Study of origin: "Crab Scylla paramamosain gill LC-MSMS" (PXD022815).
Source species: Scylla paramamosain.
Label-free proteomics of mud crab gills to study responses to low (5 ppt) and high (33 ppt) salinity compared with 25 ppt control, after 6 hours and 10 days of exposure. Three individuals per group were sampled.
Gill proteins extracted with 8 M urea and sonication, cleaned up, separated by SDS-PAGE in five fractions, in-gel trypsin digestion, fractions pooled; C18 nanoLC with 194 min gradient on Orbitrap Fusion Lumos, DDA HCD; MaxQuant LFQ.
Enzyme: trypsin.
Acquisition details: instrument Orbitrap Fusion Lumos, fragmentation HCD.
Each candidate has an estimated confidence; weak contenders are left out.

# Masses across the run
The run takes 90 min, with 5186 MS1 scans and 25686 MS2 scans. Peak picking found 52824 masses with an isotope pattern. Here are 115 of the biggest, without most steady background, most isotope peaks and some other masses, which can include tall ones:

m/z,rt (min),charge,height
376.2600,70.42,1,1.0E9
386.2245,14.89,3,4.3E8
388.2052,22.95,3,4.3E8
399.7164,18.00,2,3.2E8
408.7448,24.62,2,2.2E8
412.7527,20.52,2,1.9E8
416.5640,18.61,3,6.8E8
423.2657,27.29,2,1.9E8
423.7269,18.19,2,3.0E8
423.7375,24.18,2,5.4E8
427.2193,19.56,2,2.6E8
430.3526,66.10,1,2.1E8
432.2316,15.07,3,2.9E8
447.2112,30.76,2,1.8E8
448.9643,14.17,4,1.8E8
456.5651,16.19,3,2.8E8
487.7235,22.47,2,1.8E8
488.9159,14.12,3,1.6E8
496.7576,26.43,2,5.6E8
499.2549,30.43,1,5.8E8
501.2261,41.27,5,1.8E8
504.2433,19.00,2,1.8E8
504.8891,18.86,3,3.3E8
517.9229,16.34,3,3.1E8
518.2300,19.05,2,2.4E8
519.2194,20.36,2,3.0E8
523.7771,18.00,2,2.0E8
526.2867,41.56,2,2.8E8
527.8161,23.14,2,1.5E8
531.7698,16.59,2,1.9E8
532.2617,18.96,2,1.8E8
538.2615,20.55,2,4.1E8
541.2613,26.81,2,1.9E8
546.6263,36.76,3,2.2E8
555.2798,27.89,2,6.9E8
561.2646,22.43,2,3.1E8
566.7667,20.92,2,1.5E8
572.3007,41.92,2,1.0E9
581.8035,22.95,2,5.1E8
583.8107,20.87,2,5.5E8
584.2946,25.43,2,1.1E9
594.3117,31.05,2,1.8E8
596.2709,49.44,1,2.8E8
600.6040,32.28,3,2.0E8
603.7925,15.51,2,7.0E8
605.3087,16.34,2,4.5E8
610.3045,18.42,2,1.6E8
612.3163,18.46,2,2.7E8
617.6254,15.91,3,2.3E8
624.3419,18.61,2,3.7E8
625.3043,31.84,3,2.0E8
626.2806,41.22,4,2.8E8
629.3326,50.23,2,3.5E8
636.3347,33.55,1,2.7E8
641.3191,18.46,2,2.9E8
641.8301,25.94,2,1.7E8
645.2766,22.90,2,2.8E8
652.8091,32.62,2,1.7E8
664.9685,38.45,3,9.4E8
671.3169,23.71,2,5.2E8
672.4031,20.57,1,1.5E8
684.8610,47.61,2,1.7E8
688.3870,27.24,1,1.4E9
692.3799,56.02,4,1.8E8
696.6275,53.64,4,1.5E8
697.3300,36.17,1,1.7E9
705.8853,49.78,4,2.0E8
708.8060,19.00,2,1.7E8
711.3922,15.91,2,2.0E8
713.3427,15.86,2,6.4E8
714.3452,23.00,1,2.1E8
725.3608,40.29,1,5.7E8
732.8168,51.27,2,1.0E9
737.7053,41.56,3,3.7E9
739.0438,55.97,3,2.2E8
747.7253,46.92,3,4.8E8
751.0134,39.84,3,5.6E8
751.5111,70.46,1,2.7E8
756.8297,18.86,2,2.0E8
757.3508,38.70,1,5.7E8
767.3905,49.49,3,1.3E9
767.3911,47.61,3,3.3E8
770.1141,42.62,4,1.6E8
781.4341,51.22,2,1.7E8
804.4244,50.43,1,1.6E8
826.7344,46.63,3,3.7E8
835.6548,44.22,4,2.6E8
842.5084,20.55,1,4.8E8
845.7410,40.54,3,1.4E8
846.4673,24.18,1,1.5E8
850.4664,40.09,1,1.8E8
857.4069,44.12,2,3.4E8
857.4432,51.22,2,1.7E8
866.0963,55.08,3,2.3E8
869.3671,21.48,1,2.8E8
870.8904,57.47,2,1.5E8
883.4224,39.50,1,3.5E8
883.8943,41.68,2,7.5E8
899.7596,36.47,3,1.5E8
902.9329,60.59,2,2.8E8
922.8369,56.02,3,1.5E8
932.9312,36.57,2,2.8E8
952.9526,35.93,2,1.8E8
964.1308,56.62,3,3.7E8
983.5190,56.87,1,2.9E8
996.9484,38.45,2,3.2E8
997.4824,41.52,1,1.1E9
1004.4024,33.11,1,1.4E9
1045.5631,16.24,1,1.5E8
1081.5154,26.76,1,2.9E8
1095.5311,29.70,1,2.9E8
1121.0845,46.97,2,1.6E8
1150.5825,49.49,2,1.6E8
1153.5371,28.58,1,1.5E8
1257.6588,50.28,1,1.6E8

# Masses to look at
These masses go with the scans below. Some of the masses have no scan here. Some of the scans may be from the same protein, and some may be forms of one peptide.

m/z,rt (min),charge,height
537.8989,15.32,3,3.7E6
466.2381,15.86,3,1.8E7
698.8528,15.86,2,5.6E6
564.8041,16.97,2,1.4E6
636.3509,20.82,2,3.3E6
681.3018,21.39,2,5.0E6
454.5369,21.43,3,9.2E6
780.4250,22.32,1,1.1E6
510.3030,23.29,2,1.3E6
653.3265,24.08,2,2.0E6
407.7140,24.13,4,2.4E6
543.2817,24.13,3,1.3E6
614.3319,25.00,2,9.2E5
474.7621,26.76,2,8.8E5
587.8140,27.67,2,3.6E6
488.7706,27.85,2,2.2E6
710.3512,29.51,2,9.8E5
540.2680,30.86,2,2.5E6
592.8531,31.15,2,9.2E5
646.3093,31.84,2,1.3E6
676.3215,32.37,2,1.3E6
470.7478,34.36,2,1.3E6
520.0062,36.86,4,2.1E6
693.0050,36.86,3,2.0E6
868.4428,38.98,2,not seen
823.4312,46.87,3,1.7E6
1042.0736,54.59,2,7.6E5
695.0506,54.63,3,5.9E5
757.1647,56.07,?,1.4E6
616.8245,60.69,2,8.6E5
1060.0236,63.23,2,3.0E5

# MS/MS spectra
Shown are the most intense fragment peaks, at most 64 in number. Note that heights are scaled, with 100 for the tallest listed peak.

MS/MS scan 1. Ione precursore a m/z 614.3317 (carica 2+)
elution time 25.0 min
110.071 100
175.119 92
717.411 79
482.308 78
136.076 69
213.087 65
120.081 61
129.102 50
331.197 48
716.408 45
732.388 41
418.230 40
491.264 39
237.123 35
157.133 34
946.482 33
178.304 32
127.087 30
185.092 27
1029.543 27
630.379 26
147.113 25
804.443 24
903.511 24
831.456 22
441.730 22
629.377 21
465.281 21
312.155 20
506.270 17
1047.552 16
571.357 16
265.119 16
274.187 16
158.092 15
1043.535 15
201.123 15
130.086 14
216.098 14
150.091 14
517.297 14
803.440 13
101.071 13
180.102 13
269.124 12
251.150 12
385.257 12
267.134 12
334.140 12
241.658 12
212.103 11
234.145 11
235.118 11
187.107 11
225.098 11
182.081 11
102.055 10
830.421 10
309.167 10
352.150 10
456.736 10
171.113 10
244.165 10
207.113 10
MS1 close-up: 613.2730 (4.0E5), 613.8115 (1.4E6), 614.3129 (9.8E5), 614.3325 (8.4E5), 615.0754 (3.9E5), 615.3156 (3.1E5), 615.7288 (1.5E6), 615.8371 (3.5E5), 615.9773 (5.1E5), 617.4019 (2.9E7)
Peptide: ALPDVSQVSPSK (almost certain)
Protein: Allantoate amidinohydrolase (O3P69_005673, A0AAW0U817)
Ions assigned: 101.071 immonium Q, 129.102 y(1)-H2O, 130.086 y(1)-NH3, 147.113 y(1), 157.133 a(2), 234.145 y(2), 331.197 y(3), 418.230 y(4), 517.297 y(5), 732.388 y(7), 831.456 y(8), 946.482 y(9), 1043.535 y(10)

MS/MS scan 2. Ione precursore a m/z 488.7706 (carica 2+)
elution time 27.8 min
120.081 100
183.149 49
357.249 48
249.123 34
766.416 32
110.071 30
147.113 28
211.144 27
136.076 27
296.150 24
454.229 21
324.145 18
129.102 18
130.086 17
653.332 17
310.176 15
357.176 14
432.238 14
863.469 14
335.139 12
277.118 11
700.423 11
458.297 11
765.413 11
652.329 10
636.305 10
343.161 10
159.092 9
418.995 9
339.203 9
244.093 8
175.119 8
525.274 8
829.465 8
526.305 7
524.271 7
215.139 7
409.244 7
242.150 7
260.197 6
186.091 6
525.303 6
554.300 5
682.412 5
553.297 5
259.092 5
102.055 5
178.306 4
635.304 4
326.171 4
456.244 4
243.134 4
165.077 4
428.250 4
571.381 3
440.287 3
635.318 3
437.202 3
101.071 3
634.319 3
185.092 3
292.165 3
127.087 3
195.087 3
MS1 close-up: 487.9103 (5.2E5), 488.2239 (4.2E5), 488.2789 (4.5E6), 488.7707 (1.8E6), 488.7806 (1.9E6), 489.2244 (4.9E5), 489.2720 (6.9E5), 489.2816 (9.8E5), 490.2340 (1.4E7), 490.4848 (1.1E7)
Peptide: FEELTPIK (almost certain)
Protein: Glutathione S-transferase (O3P69_015241, A0AAW0T3Z3)
Ions assigned: 102.055 immonium E, 120.081 immonium F, 129.102 y(1)-H2O, 130.086 y(1)-NH3, 147.113 y(1), 249.123 a(2), 260.197 y(2), 277.118 b(2), 357.249 y(3), 440.287 y(4)-H2O, 458.297 y(4), 571.381 y(5), 682.412 y(6)-H2O, 700.423 y(6), 829.465 y(7)

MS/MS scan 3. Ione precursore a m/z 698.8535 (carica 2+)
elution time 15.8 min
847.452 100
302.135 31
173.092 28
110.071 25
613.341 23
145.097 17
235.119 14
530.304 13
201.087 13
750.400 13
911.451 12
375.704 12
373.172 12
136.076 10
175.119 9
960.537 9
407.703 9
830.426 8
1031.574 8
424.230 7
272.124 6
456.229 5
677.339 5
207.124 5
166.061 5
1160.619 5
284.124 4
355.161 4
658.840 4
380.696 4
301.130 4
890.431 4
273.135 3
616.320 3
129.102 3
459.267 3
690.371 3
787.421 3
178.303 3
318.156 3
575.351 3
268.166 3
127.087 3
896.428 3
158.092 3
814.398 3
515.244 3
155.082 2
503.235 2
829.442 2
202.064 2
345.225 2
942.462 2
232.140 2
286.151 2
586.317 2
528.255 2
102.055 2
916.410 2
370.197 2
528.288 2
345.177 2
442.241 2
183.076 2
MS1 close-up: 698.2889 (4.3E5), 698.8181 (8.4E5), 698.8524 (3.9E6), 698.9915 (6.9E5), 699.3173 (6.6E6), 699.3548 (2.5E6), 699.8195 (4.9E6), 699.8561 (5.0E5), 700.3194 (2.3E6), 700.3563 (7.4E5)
Peptide: TAEALPHM(ox)ANLGR (almost certain)
Protein: Prostaglandin reductase 1 (O3P69_013575, A0AAW0SNL2)
Ions assigned: 102.055 immonium E, 110.071 immonium H, 145.097 a(2), 155.082 b(2)-H2O, 158.092 y(1)-NH3, 173.092 b(2), 175.119 y(1), 232.140 y(2), 272.124 internal AEA, 284.124 b(3)-H2O, 302.135 b(3), 345.177 a(4), 345.225 y(3), 355.161 b(4)-H2O, 373.172 b(4), 375.704 y(7)-CH4SO++, 407.703 y(7)++, 424.230 y(8)-CH4SO++, 442.241 y(4)-NH3, 456.229 y(8)++, 459.267 y(4), 530.304 y(5), 613.341 y(6)-CH4SO, 677.339 y(6), 750.400 y(7)-CH4SO, 814.398 y(7), 847.452 y(8)-CH4SO, 911.451 y(8), 960.537 y(9)-CH4SO, 1031.574 y(10)-CH4SO, 1160.619 y(11)-CH4SO

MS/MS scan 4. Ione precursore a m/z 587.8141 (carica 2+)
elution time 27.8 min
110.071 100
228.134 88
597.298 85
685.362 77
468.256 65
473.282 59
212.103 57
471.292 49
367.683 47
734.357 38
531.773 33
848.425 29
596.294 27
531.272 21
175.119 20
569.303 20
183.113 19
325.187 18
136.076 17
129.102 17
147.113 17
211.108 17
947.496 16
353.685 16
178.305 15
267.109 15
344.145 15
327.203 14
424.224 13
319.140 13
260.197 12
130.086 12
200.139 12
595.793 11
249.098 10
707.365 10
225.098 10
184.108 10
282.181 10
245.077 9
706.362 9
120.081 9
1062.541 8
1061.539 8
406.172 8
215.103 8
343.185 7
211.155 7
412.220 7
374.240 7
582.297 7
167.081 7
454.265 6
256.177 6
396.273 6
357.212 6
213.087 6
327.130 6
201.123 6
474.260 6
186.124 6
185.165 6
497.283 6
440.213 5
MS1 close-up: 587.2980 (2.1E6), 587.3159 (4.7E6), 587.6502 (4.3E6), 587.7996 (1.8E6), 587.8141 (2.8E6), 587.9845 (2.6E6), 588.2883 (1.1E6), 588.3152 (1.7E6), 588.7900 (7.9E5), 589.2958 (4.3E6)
Peptide: LNVYPDGGIAR (highly likely)
Protein: Allantoate amidinohydrolase (O3P69_005673, A0AAW0U817)
Ions assigned: 136.076 immonium Y, 175.119 y(1), 200.139 a(2), 211.108 b(2)-NH3, 228.134 b(2), 327.130 internal PDGG, 327.203 b(3), 343.185 y(7)++, 440.213 internal PDGGI, 473.282 y(5), 531.272 y(10)++, 569.303 b(5)-H2O, 685.362 y(7), 848.425 y(8), 947.496 y(9), 1061.539 y(10), 1062.541 y(10) isotope
Looks chimeric with: RVPDEHIVDEVPNIK, charge 3, m/z 587.32; its peaks: 147.113 y(1), 256.177 b(2), 260.197 y(2), 374.240 y(3), 468.256 b(4), 471.292 y(4), 597.298 b(5), 734.357 b(6)

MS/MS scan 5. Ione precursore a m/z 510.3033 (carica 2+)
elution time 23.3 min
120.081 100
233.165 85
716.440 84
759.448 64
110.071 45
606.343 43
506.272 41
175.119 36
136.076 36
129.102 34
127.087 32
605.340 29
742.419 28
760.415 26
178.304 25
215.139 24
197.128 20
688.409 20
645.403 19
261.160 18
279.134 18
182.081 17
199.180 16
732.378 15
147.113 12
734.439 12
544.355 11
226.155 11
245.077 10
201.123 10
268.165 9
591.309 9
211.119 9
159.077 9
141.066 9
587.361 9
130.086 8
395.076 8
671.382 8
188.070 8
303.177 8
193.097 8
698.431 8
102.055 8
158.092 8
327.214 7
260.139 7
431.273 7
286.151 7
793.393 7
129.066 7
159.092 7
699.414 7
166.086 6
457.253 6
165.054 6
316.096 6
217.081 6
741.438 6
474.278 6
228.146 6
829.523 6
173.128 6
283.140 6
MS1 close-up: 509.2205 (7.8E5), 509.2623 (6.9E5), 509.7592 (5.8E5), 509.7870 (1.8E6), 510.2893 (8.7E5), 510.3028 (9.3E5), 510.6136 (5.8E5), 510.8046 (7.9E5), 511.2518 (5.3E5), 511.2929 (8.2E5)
Peptide: FIATLK(carb)QR (highly likely)
Protein: Proteasome subunit alpha type (O3P69_001052, A0AAW0USB6)
Ions assigned: 120.081 immonium F, 158.092 y(1)-NH3, 175.119 y(1), 233.165 a(2), 261.160 b(2), 286.151 y(2)-NH3, 303.177 y(2), 457.253 y(3)-NH3, 474.278 y(3), 587.361 y(4), 671.382 y(5)-NH3, 688.409 y(5), 699.414 b(6)-H2O, 741.438 y(6)-H2O, 742.419 y(6)-NH3, 759.448 y(6)

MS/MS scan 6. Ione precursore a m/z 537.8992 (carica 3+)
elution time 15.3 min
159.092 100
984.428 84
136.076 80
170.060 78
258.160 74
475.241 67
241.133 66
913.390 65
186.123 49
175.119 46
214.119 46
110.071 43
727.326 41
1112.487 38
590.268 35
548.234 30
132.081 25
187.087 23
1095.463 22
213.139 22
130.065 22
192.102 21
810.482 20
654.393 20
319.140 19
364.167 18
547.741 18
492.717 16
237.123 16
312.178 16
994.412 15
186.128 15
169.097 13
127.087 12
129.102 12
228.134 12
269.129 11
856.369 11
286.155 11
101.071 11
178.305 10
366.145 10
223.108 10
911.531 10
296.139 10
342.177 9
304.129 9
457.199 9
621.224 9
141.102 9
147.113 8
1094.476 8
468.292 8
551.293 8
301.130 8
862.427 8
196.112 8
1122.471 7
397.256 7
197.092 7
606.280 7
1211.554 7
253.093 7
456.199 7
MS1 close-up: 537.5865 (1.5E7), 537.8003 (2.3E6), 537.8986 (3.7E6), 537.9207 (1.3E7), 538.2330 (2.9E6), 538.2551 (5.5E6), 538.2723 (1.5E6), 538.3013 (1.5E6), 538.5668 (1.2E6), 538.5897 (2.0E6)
Peptide: YSGNAGNSLEYHHY (about even)
Protein: Fibrinogen C-terminal domain-containing protein (O3P69_005763, A0AAW0U822), if the peptide is right
Ions assigned: 110.071 immonium H, 136.076 immonium Y, 223.108 a(2), 301.130 y(2)-H2O, 319.140 y(2), 456.199 y(3)

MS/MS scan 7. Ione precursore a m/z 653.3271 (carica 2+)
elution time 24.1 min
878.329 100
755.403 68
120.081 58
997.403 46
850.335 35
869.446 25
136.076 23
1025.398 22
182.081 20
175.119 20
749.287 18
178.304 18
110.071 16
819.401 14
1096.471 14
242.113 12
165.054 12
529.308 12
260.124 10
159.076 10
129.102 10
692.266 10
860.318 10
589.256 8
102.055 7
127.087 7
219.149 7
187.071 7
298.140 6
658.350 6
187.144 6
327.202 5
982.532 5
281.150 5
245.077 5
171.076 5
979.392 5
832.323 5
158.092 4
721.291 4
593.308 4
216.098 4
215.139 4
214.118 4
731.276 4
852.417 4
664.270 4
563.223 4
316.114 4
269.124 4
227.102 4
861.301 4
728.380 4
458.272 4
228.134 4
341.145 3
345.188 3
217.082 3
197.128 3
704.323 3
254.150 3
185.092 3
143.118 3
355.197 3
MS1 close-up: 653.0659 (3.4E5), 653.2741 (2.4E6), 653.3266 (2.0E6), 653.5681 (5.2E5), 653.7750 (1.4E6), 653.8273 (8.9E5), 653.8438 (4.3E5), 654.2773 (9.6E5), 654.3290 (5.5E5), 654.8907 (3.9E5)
Peptide: TGTLNPEALSM(ox)R (highly likely)
Protein: SMB domain-containing protein (O3P69_007354, A0AAW0V5N7)
Ions assigned: 102.055 immonium E, 158.092 y(1)-NH3, 159.076 b(2), 175.119 y(1), 242.113 b(3)-H2O, 260.124 b(3), 345.188 y(3)-CH4SO, 355.197 b(4)-H2O, 458.272 y(4)-CH4SO, 529.308 y(5)-CH4SO, 593.308 y(5), 658.350 y(6)-CH4SO, 755.403 y(7)-CH4SO, 819.401 y(7), 869.446 y(8)-CH4SO, 982.532 y(9)-CH4SO

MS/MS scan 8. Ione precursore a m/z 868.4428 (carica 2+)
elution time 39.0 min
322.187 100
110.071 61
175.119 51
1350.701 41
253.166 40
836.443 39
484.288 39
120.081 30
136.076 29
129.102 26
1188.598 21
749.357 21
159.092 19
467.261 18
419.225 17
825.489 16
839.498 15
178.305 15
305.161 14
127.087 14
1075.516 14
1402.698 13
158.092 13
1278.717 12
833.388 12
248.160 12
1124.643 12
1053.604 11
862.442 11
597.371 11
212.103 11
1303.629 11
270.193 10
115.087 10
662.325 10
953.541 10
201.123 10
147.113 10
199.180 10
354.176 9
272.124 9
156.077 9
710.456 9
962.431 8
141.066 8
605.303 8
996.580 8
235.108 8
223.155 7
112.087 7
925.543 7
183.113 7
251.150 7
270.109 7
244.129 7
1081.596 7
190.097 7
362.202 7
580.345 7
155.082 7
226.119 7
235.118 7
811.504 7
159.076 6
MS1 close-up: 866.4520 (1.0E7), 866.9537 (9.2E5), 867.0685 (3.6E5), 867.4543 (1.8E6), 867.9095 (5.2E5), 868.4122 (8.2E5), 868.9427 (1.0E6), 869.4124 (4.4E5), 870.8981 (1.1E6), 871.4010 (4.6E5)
Peptide: IRVDILENQAM(ox)DFR (almost certain)
Protein: Glutathione S-transferase (O3P69_015241, A0AAW0T3Z3)
Ions assigned: 112.087 immonium R-NH3, 120.081 immonium F, 158.092 y(1)-NH3, 175.119 y(1), 253.166 b(2)-NH3, 270.193 b(2), 305.161 y(2)-NH3, 322.187 y(2), 467.261 b(4)-NH3, 484.288 b(4), 580.345 b(5)-NH3, 597.371 b(5), 710.456 b(6), 811.504 a(7), 833.388 y(7)-CH4SO, 836.443 p-CH4SO++, 839.498 b(7), 925.543 a(8), 953.541 b(8), 962.431 y(8)-CH4SO, 1053.604 a(9), 1075.516 y(9)-CH4SO, 1081.596 b(9), 1188.598 y(10)-CH4SO, 1303.629 y(11)-CH4SO, 1350.701 b(12)-CH4SO, 1402.698 y(12)-CH4SO

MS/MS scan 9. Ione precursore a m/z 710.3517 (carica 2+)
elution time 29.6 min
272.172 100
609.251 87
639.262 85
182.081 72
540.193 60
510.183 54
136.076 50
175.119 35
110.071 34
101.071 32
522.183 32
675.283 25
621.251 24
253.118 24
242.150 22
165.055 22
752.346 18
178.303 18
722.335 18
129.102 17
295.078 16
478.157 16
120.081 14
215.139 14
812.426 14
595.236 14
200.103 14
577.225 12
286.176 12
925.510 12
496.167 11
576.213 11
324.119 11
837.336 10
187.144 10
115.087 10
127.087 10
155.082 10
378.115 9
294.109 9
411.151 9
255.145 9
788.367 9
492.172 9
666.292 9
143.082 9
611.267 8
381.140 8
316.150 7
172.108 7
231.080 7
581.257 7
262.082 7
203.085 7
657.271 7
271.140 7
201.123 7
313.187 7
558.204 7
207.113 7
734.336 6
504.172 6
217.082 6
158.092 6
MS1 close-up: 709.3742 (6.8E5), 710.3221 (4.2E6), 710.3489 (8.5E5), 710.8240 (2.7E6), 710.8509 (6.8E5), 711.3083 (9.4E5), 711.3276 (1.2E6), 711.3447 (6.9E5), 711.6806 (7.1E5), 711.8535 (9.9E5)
Peptide: M(ox)M(ox)TVLGPIASDPR (highly likely)
Protein: Dystonin (O3P69_016548, A0AAW0SHI8)
Ions assigned: 158.092 y(1)-NH3, 175.119 y(1), 231.080 b(2)-CH4SO, 255.145 y(2)-NH3, 272.172 y(2), 295.078 b(2), 378.115 b(3)-H2O, 812.426 y(8), 925.510 y(9)

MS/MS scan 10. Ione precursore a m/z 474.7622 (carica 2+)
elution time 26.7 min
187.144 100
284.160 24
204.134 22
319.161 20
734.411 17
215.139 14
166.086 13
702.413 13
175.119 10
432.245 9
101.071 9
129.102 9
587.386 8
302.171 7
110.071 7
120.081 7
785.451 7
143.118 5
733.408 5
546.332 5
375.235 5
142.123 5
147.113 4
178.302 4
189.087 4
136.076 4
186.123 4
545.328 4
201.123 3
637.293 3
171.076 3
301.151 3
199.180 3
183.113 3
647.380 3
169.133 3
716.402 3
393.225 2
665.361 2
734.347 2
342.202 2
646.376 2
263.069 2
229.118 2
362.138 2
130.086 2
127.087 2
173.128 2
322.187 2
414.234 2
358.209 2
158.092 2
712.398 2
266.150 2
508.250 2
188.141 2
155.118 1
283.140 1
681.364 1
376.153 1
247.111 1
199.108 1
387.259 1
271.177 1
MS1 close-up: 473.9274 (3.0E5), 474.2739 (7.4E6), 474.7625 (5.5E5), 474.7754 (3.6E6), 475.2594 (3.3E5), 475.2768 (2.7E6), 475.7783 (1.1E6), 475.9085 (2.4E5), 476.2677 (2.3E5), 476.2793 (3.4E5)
Peptide: VM(ox)DLVSLR (highly likely)
Protein: Allantoate amidinohydrolase (O3P69_005673, A0AAW0U817)
Ions assigned: 158.092 y(1)-NH3, 175.119 y(1), 183.113 b(2)-CH4SO, 247.111 b(2), 271.177 y(2)-NH3, 358.209 y(3)-NH3, 362.138 b(3), 375.235 y(3), 587.386 y(5), 702.413 y(6), 785.451 y(7)-CH4SO

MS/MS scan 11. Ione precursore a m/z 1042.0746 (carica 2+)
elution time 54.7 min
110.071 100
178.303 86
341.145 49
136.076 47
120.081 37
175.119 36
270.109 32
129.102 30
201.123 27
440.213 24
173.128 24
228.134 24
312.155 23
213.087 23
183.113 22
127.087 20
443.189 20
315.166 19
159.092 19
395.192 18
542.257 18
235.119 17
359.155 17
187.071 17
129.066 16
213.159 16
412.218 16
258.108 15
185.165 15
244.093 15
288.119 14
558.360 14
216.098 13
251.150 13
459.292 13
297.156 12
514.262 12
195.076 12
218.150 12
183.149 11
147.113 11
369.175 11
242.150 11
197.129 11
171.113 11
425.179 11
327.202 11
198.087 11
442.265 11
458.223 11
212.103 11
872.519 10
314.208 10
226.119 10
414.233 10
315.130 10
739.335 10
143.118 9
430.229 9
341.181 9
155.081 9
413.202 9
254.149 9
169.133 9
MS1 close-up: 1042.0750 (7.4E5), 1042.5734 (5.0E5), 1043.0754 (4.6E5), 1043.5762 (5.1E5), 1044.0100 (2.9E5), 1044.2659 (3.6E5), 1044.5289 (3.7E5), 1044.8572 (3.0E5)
Peptide: AGETVLVN(deam)GAAGAVGSAVVQIAK (highly likely)
Protein: Prostaglandin reductase 1 (O3P69_013575, A0AAW0SNL2)
Ions assigned: 129.066 b(2), 129.102 y(1)-H2O, 147.113 y(1), 201.123 y(2)-NH3, 218.150 y(2), 258.108 b(3), 314.208 y(3)-NH3, 341.145 b(4)-H2O, 359.155 b(4), 430.229 a(5), 440.213 b(5)-H2O, 442.265 y(4)-NH3, 458.223 b(5), 459.292 y(4), 558.360 y(5), 872.519 y(9)

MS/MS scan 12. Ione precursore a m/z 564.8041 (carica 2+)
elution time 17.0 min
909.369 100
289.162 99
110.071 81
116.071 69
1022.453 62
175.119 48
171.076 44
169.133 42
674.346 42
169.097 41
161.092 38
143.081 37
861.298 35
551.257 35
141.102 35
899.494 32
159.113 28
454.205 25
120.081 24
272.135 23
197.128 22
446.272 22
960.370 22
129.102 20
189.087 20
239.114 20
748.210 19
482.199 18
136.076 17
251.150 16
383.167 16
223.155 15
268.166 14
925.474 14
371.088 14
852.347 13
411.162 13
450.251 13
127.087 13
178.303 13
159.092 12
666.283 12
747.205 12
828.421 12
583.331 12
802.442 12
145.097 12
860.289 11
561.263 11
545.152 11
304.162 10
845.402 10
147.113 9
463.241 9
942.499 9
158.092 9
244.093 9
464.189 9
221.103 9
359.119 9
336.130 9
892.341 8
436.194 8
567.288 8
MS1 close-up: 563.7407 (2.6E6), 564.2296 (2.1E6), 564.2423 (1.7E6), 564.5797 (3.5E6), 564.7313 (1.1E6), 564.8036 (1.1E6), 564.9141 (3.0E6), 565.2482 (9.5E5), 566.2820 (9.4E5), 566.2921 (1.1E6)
Peptide: not identified

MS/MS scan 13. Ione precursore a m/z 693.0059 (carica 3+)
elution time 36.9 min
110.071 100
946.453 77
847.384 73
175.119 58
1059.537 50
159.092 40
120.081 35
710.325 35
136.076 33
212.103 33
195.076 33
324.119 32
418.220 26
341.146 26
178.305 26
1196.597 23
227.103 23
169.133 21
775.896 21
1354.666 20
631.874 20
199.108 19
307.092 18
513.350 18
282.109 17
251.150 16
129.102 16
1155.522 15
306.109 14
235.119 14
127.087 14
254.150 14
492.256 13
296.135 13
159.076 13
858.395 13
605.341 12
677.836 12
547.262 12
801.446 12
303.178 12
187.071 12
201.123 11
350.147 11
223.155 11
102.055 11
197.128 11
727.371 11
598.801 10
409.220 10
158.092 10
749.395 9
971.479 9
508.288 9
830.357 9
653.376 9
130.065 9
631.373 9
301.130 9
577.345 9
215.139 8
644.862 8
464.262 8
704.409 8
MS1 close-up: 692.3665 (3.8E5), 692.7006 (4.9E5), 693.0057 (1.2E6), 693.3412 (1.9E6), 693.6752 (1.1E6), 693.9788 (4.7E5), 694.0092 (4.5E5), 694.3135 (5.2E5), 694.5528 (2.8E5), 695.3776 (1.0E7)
Peptide: NPEWPVGTHLVHYEGWR (almost certain)
Protein: Prostaglandin reductase 1 (O3P69_013575, A0AAW0SNL2)
Ions assigned: 102.055 immonium E, 110.071 immonium H, 136.076 immonium Y, 158.092 y(1)-NH3, 159.076 internal GT, 159.092 immonium W, 169.133 internal PV-CO, 175.119 y(1), 187.071 internal EG, 195.076 b(2)-NH3, 197.128 internal PV, 199.108 internal PE-CO, 212.103 b(2), 223.155 internal HL-CO, 227.103 internal PE, 251.150 internal HL, 254.150 internal PVG, 296.135 internal GTH, 301.130 internal HY, 324.119 b(3)-NH3, 341.146 b(3), 409.220 internal GTHL, 418.220 y(3), 492.256 internal PVGTH, 547.262 y(4), 598.801 y(9)++, 605.341 internal PVGTHL, 677.836 y(11)++, 710.325 y(5), 727.371 y(12)++, 775.896 y(13)++, 830.357 y(6)-NH3, 847.384 y(6), 946.453 y(7), 1059.537 y(8), 1196.597 y(9), 1354.666 y(11)

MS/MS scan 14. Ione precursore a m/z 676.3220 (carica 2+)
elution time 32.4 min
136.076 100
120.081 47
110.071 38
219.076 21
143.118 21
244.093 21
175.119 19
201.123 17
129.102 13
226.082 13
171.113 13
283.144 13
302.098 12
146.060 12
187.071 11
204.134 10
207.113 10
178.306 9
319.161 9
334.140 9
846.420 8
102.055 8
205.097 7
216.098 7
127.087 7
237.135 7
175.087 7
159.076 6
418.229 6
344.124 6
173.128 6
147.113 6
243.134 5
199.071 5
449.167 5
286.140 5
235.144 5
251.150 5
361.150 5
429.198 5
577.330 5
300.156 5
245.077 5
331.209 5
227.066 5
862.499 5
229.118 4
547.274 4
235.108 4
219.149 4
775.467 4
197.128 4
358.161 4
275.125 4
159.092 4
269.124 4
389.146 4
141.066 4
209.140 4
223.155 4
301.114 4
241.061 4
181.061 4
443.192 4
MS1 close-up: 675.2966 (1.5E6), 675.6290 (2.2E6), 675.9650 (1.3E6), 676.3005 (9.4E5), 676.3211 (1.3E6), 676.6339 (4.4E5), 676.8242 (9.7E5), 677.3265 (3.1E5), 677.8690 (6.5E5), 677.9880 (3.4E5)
Peptide: DGDDSSVVSTLTR (highly likely)
Protein: Bleomycin hydrolase (O3P69_008929, A0AAW0TP75)
Ions assigned: 175.119 y(1), 577.330 y(5), 775.467 y(7), 862.499 y(8)

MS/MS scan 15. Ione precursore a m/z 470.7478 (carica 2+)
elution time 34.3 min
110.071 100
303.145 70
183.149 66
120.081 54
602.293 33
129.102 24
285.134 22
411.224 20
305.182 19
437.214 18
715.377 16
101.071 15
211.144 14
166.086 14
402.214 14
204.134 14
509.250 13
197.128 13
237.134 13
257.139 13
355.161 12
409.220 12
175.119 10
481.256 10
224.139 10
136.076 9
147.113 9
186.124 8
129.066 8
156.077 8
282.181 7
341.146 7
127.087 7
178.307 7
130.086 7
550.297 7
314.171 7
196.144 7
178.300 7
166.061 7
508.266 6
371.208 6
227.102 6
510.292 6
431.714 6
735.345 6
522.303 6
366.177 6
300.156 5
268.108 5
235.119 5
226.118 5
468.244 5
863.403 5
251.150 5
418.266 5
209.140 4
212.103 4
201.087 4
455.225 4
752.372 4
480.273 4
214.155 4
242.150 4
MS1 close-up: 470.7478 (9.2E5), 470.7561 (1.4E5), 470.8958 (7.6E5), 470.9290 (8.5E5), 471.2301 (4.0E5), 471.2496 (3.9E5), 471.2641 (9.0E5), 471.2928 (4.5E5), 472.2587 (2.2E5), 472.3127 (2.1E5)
Peptide: GAPIAEVHF (almost certain)
Protein: Large ribosomal subunit protein uL2 (O3P69_019233, A0AAW0SVU7)
Ions assigned: 101.071 a(2), 110.071 immonium H, 120.081 immonium F, 129.066 b(2), 166.086 y(1), 226.118 b(3), 282.181 internal API, 285.134 y(2)-H2O, 300.156 internal AEV, 303.145 y(2), 314.171 internal IAE, 366.177 internal EVH, 402.214 y(3), 411.224 internal PIAE, 437.214 internal AEVH, 510.292 internal PIAEV, 602.293 y(5), 715.377 y(6)

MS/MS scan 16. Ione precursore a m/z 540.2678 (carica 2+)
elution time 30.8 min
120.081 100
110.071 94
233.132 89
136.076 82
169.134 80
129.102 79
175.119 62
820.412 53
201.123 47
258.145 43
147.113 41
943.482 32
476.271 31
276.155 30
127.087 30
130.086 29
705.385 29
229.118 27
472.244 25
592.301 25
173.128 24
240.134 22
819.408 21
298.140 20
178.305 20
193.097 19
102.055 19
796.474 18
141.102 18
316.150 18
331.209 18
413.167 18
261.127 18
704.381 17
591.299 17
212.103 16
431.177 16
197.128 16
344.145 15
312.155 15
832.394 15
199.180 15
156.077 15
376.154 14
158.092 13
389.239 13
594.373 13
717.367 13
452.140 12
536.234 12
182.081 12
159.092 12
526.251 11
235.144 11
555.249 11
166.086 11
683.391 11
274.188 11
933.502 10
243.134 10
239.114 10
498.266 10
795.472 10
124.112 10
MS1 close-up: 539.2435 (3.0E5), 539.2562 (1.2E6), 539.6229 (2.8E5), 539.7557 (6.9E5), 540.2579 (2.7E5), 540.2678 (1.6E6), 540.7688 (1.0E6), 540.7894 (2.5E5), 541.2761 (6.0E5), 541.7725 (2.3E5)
Peptide: M(ox)LDIDSLEK (almost certain)
Protein: Proteasome subunit alpha type (O3P69_001052, A0AAW0USB6)
Ions assigned: 102.055 immonium E, 129.102 y(1)-H2O, 130.086 y(1)-NH3, 147.113 y(1), 197.128 b(2)-CH4SO, 233.132 a(2), 258.145 y(2)-H2O, 261.127 b(2), 276.155 y(2), 298.140 internal IDS-H2O, 312.155 b(3)-CH4SO, 316.150 internal IDS, 344.145 internal DID, 376.154 b(3), 389.239 y(3), 431.177 internal DIDS, 476.271 y(4), 591.299 y(5), 704.381 y(6), 819.408 y(7)

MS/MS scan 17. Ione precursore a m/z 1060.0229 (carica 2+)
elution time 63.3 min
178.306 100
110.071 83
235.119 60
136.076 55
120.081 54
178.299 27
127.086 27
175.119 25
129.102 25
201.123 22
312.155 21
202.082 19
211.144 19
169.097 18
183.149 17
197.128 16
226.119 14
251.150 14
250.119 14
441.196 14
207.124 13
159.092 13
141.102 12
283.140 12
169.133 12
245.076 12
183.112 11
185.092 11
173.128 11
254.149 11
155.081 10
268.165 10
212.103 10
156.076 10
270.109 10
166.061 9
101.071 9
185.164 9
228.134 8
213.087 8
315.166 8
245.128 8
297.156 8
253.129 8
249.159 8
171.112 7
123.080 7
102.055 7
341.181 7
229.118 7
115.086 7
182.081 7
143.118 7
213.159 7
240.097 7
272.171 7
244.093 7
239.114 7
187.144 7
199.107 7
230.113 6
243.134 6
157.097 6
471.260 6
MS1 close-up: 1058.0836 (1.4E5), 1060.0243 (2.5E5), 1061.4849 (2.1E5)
Peptide: no confident match

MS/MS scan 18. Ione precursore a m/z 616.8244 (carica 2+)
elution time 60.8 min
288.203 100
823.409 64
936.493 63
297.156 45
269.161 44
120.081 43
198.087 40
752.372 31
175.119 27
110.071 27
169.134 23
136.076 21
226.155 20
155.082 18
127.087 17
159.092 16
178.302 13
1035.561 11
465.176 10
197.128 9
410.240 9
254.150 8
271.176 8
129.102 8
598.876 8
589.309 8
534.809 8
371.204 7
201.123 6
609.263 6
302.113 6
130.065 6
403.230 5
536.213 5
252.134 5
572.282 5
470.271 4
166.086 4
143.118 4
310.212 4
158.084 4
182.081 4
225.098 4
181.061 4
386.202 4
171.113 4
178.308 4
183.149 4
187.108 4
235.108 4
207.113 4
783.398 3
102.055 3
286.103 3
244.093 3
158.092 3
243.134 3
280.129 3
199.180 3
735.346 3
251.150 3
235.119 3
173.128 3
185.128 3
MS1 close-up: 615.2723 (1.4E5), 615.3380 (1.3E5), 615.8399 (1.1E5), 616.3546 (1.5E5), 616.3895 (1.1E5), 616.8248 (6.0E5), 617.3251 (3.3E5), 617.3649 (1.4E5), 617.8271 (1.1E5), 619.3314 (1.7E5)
Peptide: (carb)-GPVLAYWDIR (highly likely)
Protein: Glutathione S-transferase (O3P69_015241, A0AAW0T3Z3)
Ions assigned: 136.076 immonium Y, 158.092 y(1)-NH3, 159.092 immonium W, 169.134 internal PV-CO, 175.119 y(1), 185.128 internal LA, 197.128 internal PV, 198.087 b(2), 207.113 internal AY-CO, 235.108 internal AY, 269.161 a(3), 271.176 y(2)-NH3, 288.203 y(2), 297.156 b(3), 302.113 internal WD, 310.212 internal PVL, 386.202 y(3)-NH3, 403.230 y(3), 410.240 b(4), 465.176 internal YWD, 536.213 internal AYWD, 572.282 y(4)-NH3, 589.309 y(4), 735.346 y(5)-NH3, 752.372 y(5), 823.409 y(6), 936.493 y(7), 1035.561 y(8)

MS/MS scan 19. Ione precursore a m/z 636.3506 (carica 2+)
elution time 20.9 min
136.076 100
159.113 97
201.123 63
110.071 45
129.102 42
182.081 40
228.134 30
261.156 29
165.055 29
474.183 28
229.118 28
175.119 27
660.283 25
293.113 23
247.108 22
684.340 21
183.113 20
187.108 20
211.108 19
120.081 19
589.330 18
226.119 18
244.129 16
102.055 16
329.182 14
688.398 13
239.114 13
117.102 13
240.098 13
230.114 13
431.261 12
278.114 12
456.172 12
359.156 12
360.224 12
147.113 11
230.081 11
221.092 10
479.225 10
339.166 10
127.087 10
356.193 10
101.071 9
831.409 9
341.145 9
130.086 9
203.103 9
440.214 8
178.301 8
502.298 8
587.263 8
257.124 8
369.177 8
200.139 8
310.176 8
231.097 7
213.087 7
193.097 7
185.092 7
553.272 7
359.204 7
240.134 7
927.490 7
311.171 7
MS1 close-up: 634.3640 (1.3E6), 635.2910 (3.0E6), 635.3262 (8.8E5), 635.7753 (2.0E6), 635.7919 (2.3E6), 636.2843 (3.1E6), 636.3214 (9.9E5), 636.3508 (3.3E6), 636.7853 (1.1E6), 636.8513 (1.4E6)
Peptide: EVVQQVSAAVNK (almost certain)
Protein: Fibrinogen C-terminal domain-containing protein (O3P69_005763, A0AAW0U822)
Ions assigned: 101.071 immonium Q, 102.055 a(1), 129.102 y(1)-H2O, 130.086 y(1)-NH3, 147.113 y(1), 201.123 a(2), 211.108 b(2)-H2O, 229.118 b(2), 230.114 internal SAA, 244.129 y(2)-NH3, 261.156 y(2), 310.176 b(3)-H2O, 329.182 internal VSAA, 356.193 internal VQQ, 360.224 y(3), 431.261 y(4), 502.298 y(5), 589.330 y(6), 688.398 y(7), 927.490 y(9)-NH3

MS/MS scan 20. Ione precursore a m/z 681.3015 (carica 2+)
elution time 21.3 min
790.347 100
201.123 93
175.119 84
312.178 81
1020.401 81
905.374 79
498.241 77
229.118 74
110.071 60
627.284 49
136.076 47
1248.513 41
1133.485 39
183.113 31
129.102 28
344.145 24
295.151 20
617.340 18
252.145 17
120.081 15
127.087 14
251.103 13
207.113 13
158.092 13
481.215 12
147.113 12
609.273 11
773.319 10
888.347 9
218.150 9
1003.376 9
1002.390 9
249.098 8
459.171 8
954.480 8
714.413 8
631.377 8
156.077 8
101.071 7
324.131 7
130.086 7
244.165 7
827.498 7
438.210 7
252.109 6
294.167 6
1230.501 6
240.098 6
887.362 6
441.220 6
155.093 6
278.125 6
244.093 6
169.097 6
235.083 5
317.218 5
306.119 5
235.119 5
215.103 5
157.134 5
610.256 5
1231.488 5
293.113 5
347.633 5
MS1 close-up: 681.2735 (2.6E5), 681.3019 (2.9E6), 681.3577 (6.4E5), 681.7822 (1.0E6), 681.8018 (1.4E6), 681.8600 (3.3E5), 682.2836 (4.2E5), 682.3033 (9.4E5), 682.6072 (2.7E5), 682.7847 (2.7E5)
Peptide: IDLDDYEGEHR (almost certain)
Protein: Fibrinogen C-terminal domain-containing protein (O3P69_005763, A0AAW0U822)
Ions assigned: 110.071 immonium H, 136.076 immonium Y, 158.092 y(1)-NH3, 175.119 y(1), 201.123 a(2), 229.118 b(2), 293.113 internal YE, 294.167 y(2)-H2O, 295.151 y(2)-NH3, 306.119 internal GEH-H2O, 312.178 y(2), 324.131 internal GEH, 344.145 internal DLD, 441.220 y(3), 459.171 internal DLDD, 481.215 y(4)-NH3, 498.241 y(4), 609.273 y(5)-H2O, 610.256 y(5)-NH3, 627.284 y(5), 773.319 y(6)-NH3, 790.347 y(6), 887.362 y(7)-H2O, 888.347 y(7)-NH3, 905.374 y(7), 1002.390 y(8)-H2O, 1003.376 y(8)-NH3, 1020.401 y(8), 1133.485 y(9), 1230.501 y(10)-H2O, 1231.488 y(10)-NH3, 1248.513 y(10)

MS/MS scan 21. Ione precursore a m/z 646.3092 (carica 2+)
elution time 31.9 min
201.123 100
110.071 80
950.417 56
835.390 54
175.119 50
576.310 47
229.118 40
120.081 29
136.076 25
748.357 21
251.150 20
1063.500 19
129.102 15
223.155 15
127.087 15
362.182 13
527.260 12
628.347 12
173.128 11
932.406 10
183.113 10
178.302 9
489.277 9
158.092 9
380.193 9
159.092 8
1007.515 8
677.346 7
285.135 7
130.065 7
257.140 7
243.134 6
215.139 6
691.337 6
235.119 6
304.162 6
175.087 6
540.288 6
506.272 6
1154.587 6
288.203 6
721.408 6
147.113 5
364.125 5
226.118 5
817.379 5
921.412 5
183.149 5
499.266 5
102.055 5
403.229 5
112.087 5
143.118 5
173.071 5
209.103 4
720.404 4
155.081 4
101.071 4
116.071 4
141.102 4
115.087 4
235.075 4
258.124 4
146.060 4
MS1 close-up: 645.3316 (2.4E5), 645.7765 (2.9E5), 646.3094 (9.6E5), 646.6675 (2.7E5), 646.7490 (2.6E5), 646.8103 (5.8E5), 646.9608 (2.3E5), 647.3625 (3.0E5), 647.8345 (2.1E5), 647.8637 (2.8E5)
Peptide: DLLDSGDSGSGLR (almost certain)
Protein: Fibrinogen C-terminal domain-containing protein (O3P69_005763, A0AAW0U822)
Ions assigned: 112.087 immonium R-NH3, 158.092 y(1)-NH3, 175.119 y(1), 201.123 a(2), 229.118 b(2), 288.203 y(2), 489.277 y(5), 576.310 y(6), 691.337 y(7), 748.357 y(8), 817.379 y(9)-H2O, 835.390 y(9), 932.406 y(10)-H2O, 950.417 y(10), 1063.500 y(11)

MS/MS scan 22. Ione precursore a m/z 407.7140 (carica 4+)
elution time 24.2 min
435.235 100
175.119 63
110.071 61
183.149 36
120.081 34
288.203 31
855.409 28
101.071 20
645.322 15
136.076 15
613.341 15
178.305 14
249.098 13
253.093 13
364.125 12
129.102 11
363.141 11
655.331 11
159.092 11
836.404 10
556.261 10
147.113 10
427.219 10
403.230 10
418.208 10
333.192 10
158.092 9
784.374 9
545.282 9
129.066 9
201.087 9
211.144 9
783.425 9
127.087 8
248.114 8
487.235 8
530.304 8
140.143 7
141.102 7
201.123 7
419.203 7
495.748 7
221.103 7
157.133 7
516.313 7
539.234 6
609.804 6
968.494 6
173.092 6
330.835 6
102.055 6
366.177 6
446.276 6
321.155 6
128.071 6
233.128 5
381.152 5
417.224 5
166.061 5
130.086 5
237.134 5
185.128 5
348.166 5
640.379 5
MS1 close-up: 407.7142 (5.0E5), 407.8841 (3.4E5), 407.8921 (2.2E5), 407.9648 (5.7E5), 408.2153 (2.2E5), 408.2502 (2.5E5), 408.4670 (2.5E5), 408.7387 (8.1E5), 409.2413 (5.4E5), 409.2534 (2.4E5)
Peptide: GAPIAEVHFRDPYR (almost certain)
Protein: Large ribosomal subunit protein uL2 (O3P69_019233, A0AAW0SVU7)
Ions assigned: 101.071 a(2), 102.055 immonium E, 110.071 immonium H, 120.081 immonium F, 129.066 b(2), 136.076 immonium Y, 157.133 internal IA-CO, 158.092 y(1)-NH3, 173.092 internal AE-CO, 175.119 y(1), 183.149 internal PI-CO, 185.128 internal IA, 201.087 internal AE, 211.144 internal PI, 237.134 internal VH, 321.155 y(2)-NH3, 330.835 y(7)+++, 348.166 internal EVH-H2O, 366.177 internal EVH, 417.224 y(3)-H2O, 418.208 y(3)-NH3, 419.203 internal FRD, 427.219 y(6)++, 435.235 y(3), 487.235 y(7)-NH3++, 495.748 y(7)++, 545.282 y(8)++, 556.261 internal HFRD, 609.804 y(9)++, 645.322 y(10)++, 836.404 y(6)-NH3

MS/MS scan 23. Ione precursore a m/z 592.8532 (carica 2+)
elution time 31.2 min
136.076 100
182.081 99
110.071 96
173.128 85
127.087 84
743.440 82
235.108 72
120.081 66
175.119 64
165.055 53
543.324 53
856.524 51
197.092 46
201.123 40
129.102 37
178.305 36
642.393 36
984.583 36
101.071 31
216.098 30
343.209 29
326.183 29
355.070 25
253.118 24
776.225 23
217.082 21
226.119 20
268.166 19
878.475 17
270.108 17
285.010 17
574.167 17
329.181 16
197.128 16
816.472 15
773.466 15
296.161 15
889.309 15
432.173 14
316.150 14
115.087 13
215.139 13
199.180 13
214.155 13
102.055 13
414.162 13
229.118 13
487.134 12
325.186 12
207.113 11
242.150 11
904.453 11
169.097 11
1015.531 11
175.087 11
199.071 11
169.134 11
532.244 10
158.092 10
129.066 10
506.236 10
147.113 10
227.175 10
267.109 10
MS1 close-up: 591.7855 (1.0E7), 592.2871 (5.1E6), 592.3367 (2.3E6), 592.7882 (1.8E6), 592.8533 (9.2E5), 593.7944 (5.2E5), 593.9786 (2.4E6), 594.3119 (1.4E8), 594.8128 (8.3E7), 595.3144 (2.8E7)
Peptide: TVQLTVTVPAR (almost certain)
Protein: Papilin (O3P69_006372, A0AAW0U5C0)
Ions assigned: 101.071 immonium Q, 158.092 y(1)-NH3, 173.128 a(2), 175.119 y(1), 201.123 b(2), 268.166 internal VPA, 326.183 y(3)-NH3, 329.181 b(3), 343.209 y(3), 856.524 y(8), 984.583 y(9)

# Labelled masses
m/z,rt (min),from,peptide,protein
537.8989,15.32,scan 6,YSGNAGNSLEYHHY (only a guess),"Fibrinogen C-terminal domain-containing protein (A0AAW0U822), if the peptide is right"
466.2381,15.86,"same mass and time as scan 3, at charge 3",TAEALPHM(ox)ANLGR,Prostaglandin reductase 1 (A0AAW0SNL2)
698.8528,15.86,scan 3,TAEALPHM(ox)ANLGR,Prostaglandin reductase 1 (A0AAW0SNL2)
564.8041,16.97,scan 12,unassigned,-
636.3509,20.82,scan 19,EVVQQVSAAVNK,Fibrinogen C-terminal domain-containing protein (A0AAW0U822)
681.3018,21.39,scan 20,IDLDDYEGEHR,Fibrinogen C-terminal domain-containing protein (A0AAW0U822)
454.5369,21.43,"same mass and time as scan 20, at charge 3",IDLDDYEGEHR,Fibrinogen C-terminal domain-containing protein (A0AAW0U822)
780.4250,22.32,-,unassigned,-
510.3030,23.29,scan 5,FIATLK(carb)QR,Proteasome subunit alpha type (A0AAW0USB6)
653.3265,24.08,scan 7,TGTLNPEALSM(ox)R,SMB domain-containing protein (A0AAW0V5N7)
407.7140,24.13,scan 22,GAPIAEVHFRDPYR,Large ribosomal subunit protein uL2 (A0AAW0SVU7)
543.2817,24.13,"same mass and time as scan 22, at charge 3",GAPIAEVHFRDPYR,Large ribosomal subunit protein uL2 (A0AAW0SVU7)
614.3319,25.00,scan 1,ALPDVSQVSPSK,Allantoate amidinohydrolase (A0AAW0U817)
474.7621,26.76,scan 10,VM(ox)DLVSLR,Allantoate amidinohydrolase (A0AAW0U817)
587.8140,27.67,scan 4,LNVYPDGGIAR,Allantoate amidinohydrolase (A0AAW0U817)
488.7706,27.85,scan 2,FEELTPIK,Glutathione S-transferase (A0AAW0T3Z3)
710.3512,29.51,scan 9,M(ox)M(ox)TVLGPIASDPR,Dystonin (A0AAW0SHI8)
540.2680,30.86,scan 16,M(ox)LDIDSLEK,Proteasome subunit alpha type (A0AAW0USB6)
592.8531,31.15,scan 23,TVQLTVTVPAR,Papilin (A0AAW0U5C0)
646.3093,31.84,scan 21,DLLDSGDSGSGLR,Fibrinogen C-terminal domain-containing protein (A0AAW0U822)
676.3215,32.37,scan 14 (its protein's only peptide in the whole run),DGDDSSVVSTLTR,Bleomycin hydrolase (A0AAW0TP75) (rests on one peptide)
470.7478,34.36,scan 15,GAPIAEVHF,Large ribosomal subunit protein uL2 (A0AAW0SVU7)
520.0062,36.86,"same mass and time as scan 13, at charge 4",NPEWPVGTHLVHYEGWR,Prostaglandin reductase 1 (A0AAW0SNL2)
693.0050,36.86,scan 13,NPEWPVGTHLVHYEGWR,Prostaglandin reductase 1 (A0AAW0SNL2)
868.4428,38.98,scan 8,IRVDILENQAM(ox)DFR,Glutathione S-transferase (A0AAW0T3Z3)
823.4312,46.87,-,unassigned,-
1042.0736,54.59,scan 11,AGETVLVN(deam)GAAGAVGSAVVQIAK,Prostaglandin reductase 1 (A0AAW0SNL2)
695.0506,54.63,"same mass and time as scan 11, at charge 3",AGETVLVN(deam)GAAGAVGSAVVQIAK,Prostaglandin reductase 1 (A0AAW0SNL2)
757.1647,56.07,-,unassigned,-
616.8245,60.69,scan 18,(carb)-GPVLAYWDIR,Glutathione S-transferase (A0AAW0T3Z3)
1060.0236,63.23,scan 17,unassigned,-

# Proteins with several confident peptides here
- Scans 1, 4 and 10: 3 peptides of Allantoate amidinohydrolase (O3P69_005673, A0AAW0U817). These scans cover residues 187-197 and 204-223 of its 401 residues.
- Scans 2, 8 and 18: 3 peptides of Glutathione S-transferase (O3P69_015241, A0AAW0T3Z3). These scans cover residues 2-11, 95-108 and 187-194 of its 217 residues.
- Scans 3, 11 and 13: 3 peptides of Prostaglandin reductase 1 (O3P69_013575, A0AAW0SNL2). These scans cover residues 76-92, 146-168 and 227-239 of its 336 residues.
- Scans 5 and 16: 2 peptides of Proteasome subunit alpha type (O3P69_001052, A0AAW0USB6). These scans cover residues 113-120 and 222-230 of its 250 residues.
- Scans 15 and 22: 2 peptides of Large ribosomal subunit protein uL2 (O3P69_019233, A0AAW0SVU7). These scans cover residues 55-68 of its 257 residues.
- Scans 19, 20 and 21: 3 peptides of Fibrinogen C-terminal domain-containing protein (O3P69_005763, A0AAW0U822). These scans cover residues 77-88, 98-110 and 189-199 of its 400 residues. Scan 6 may belong here too.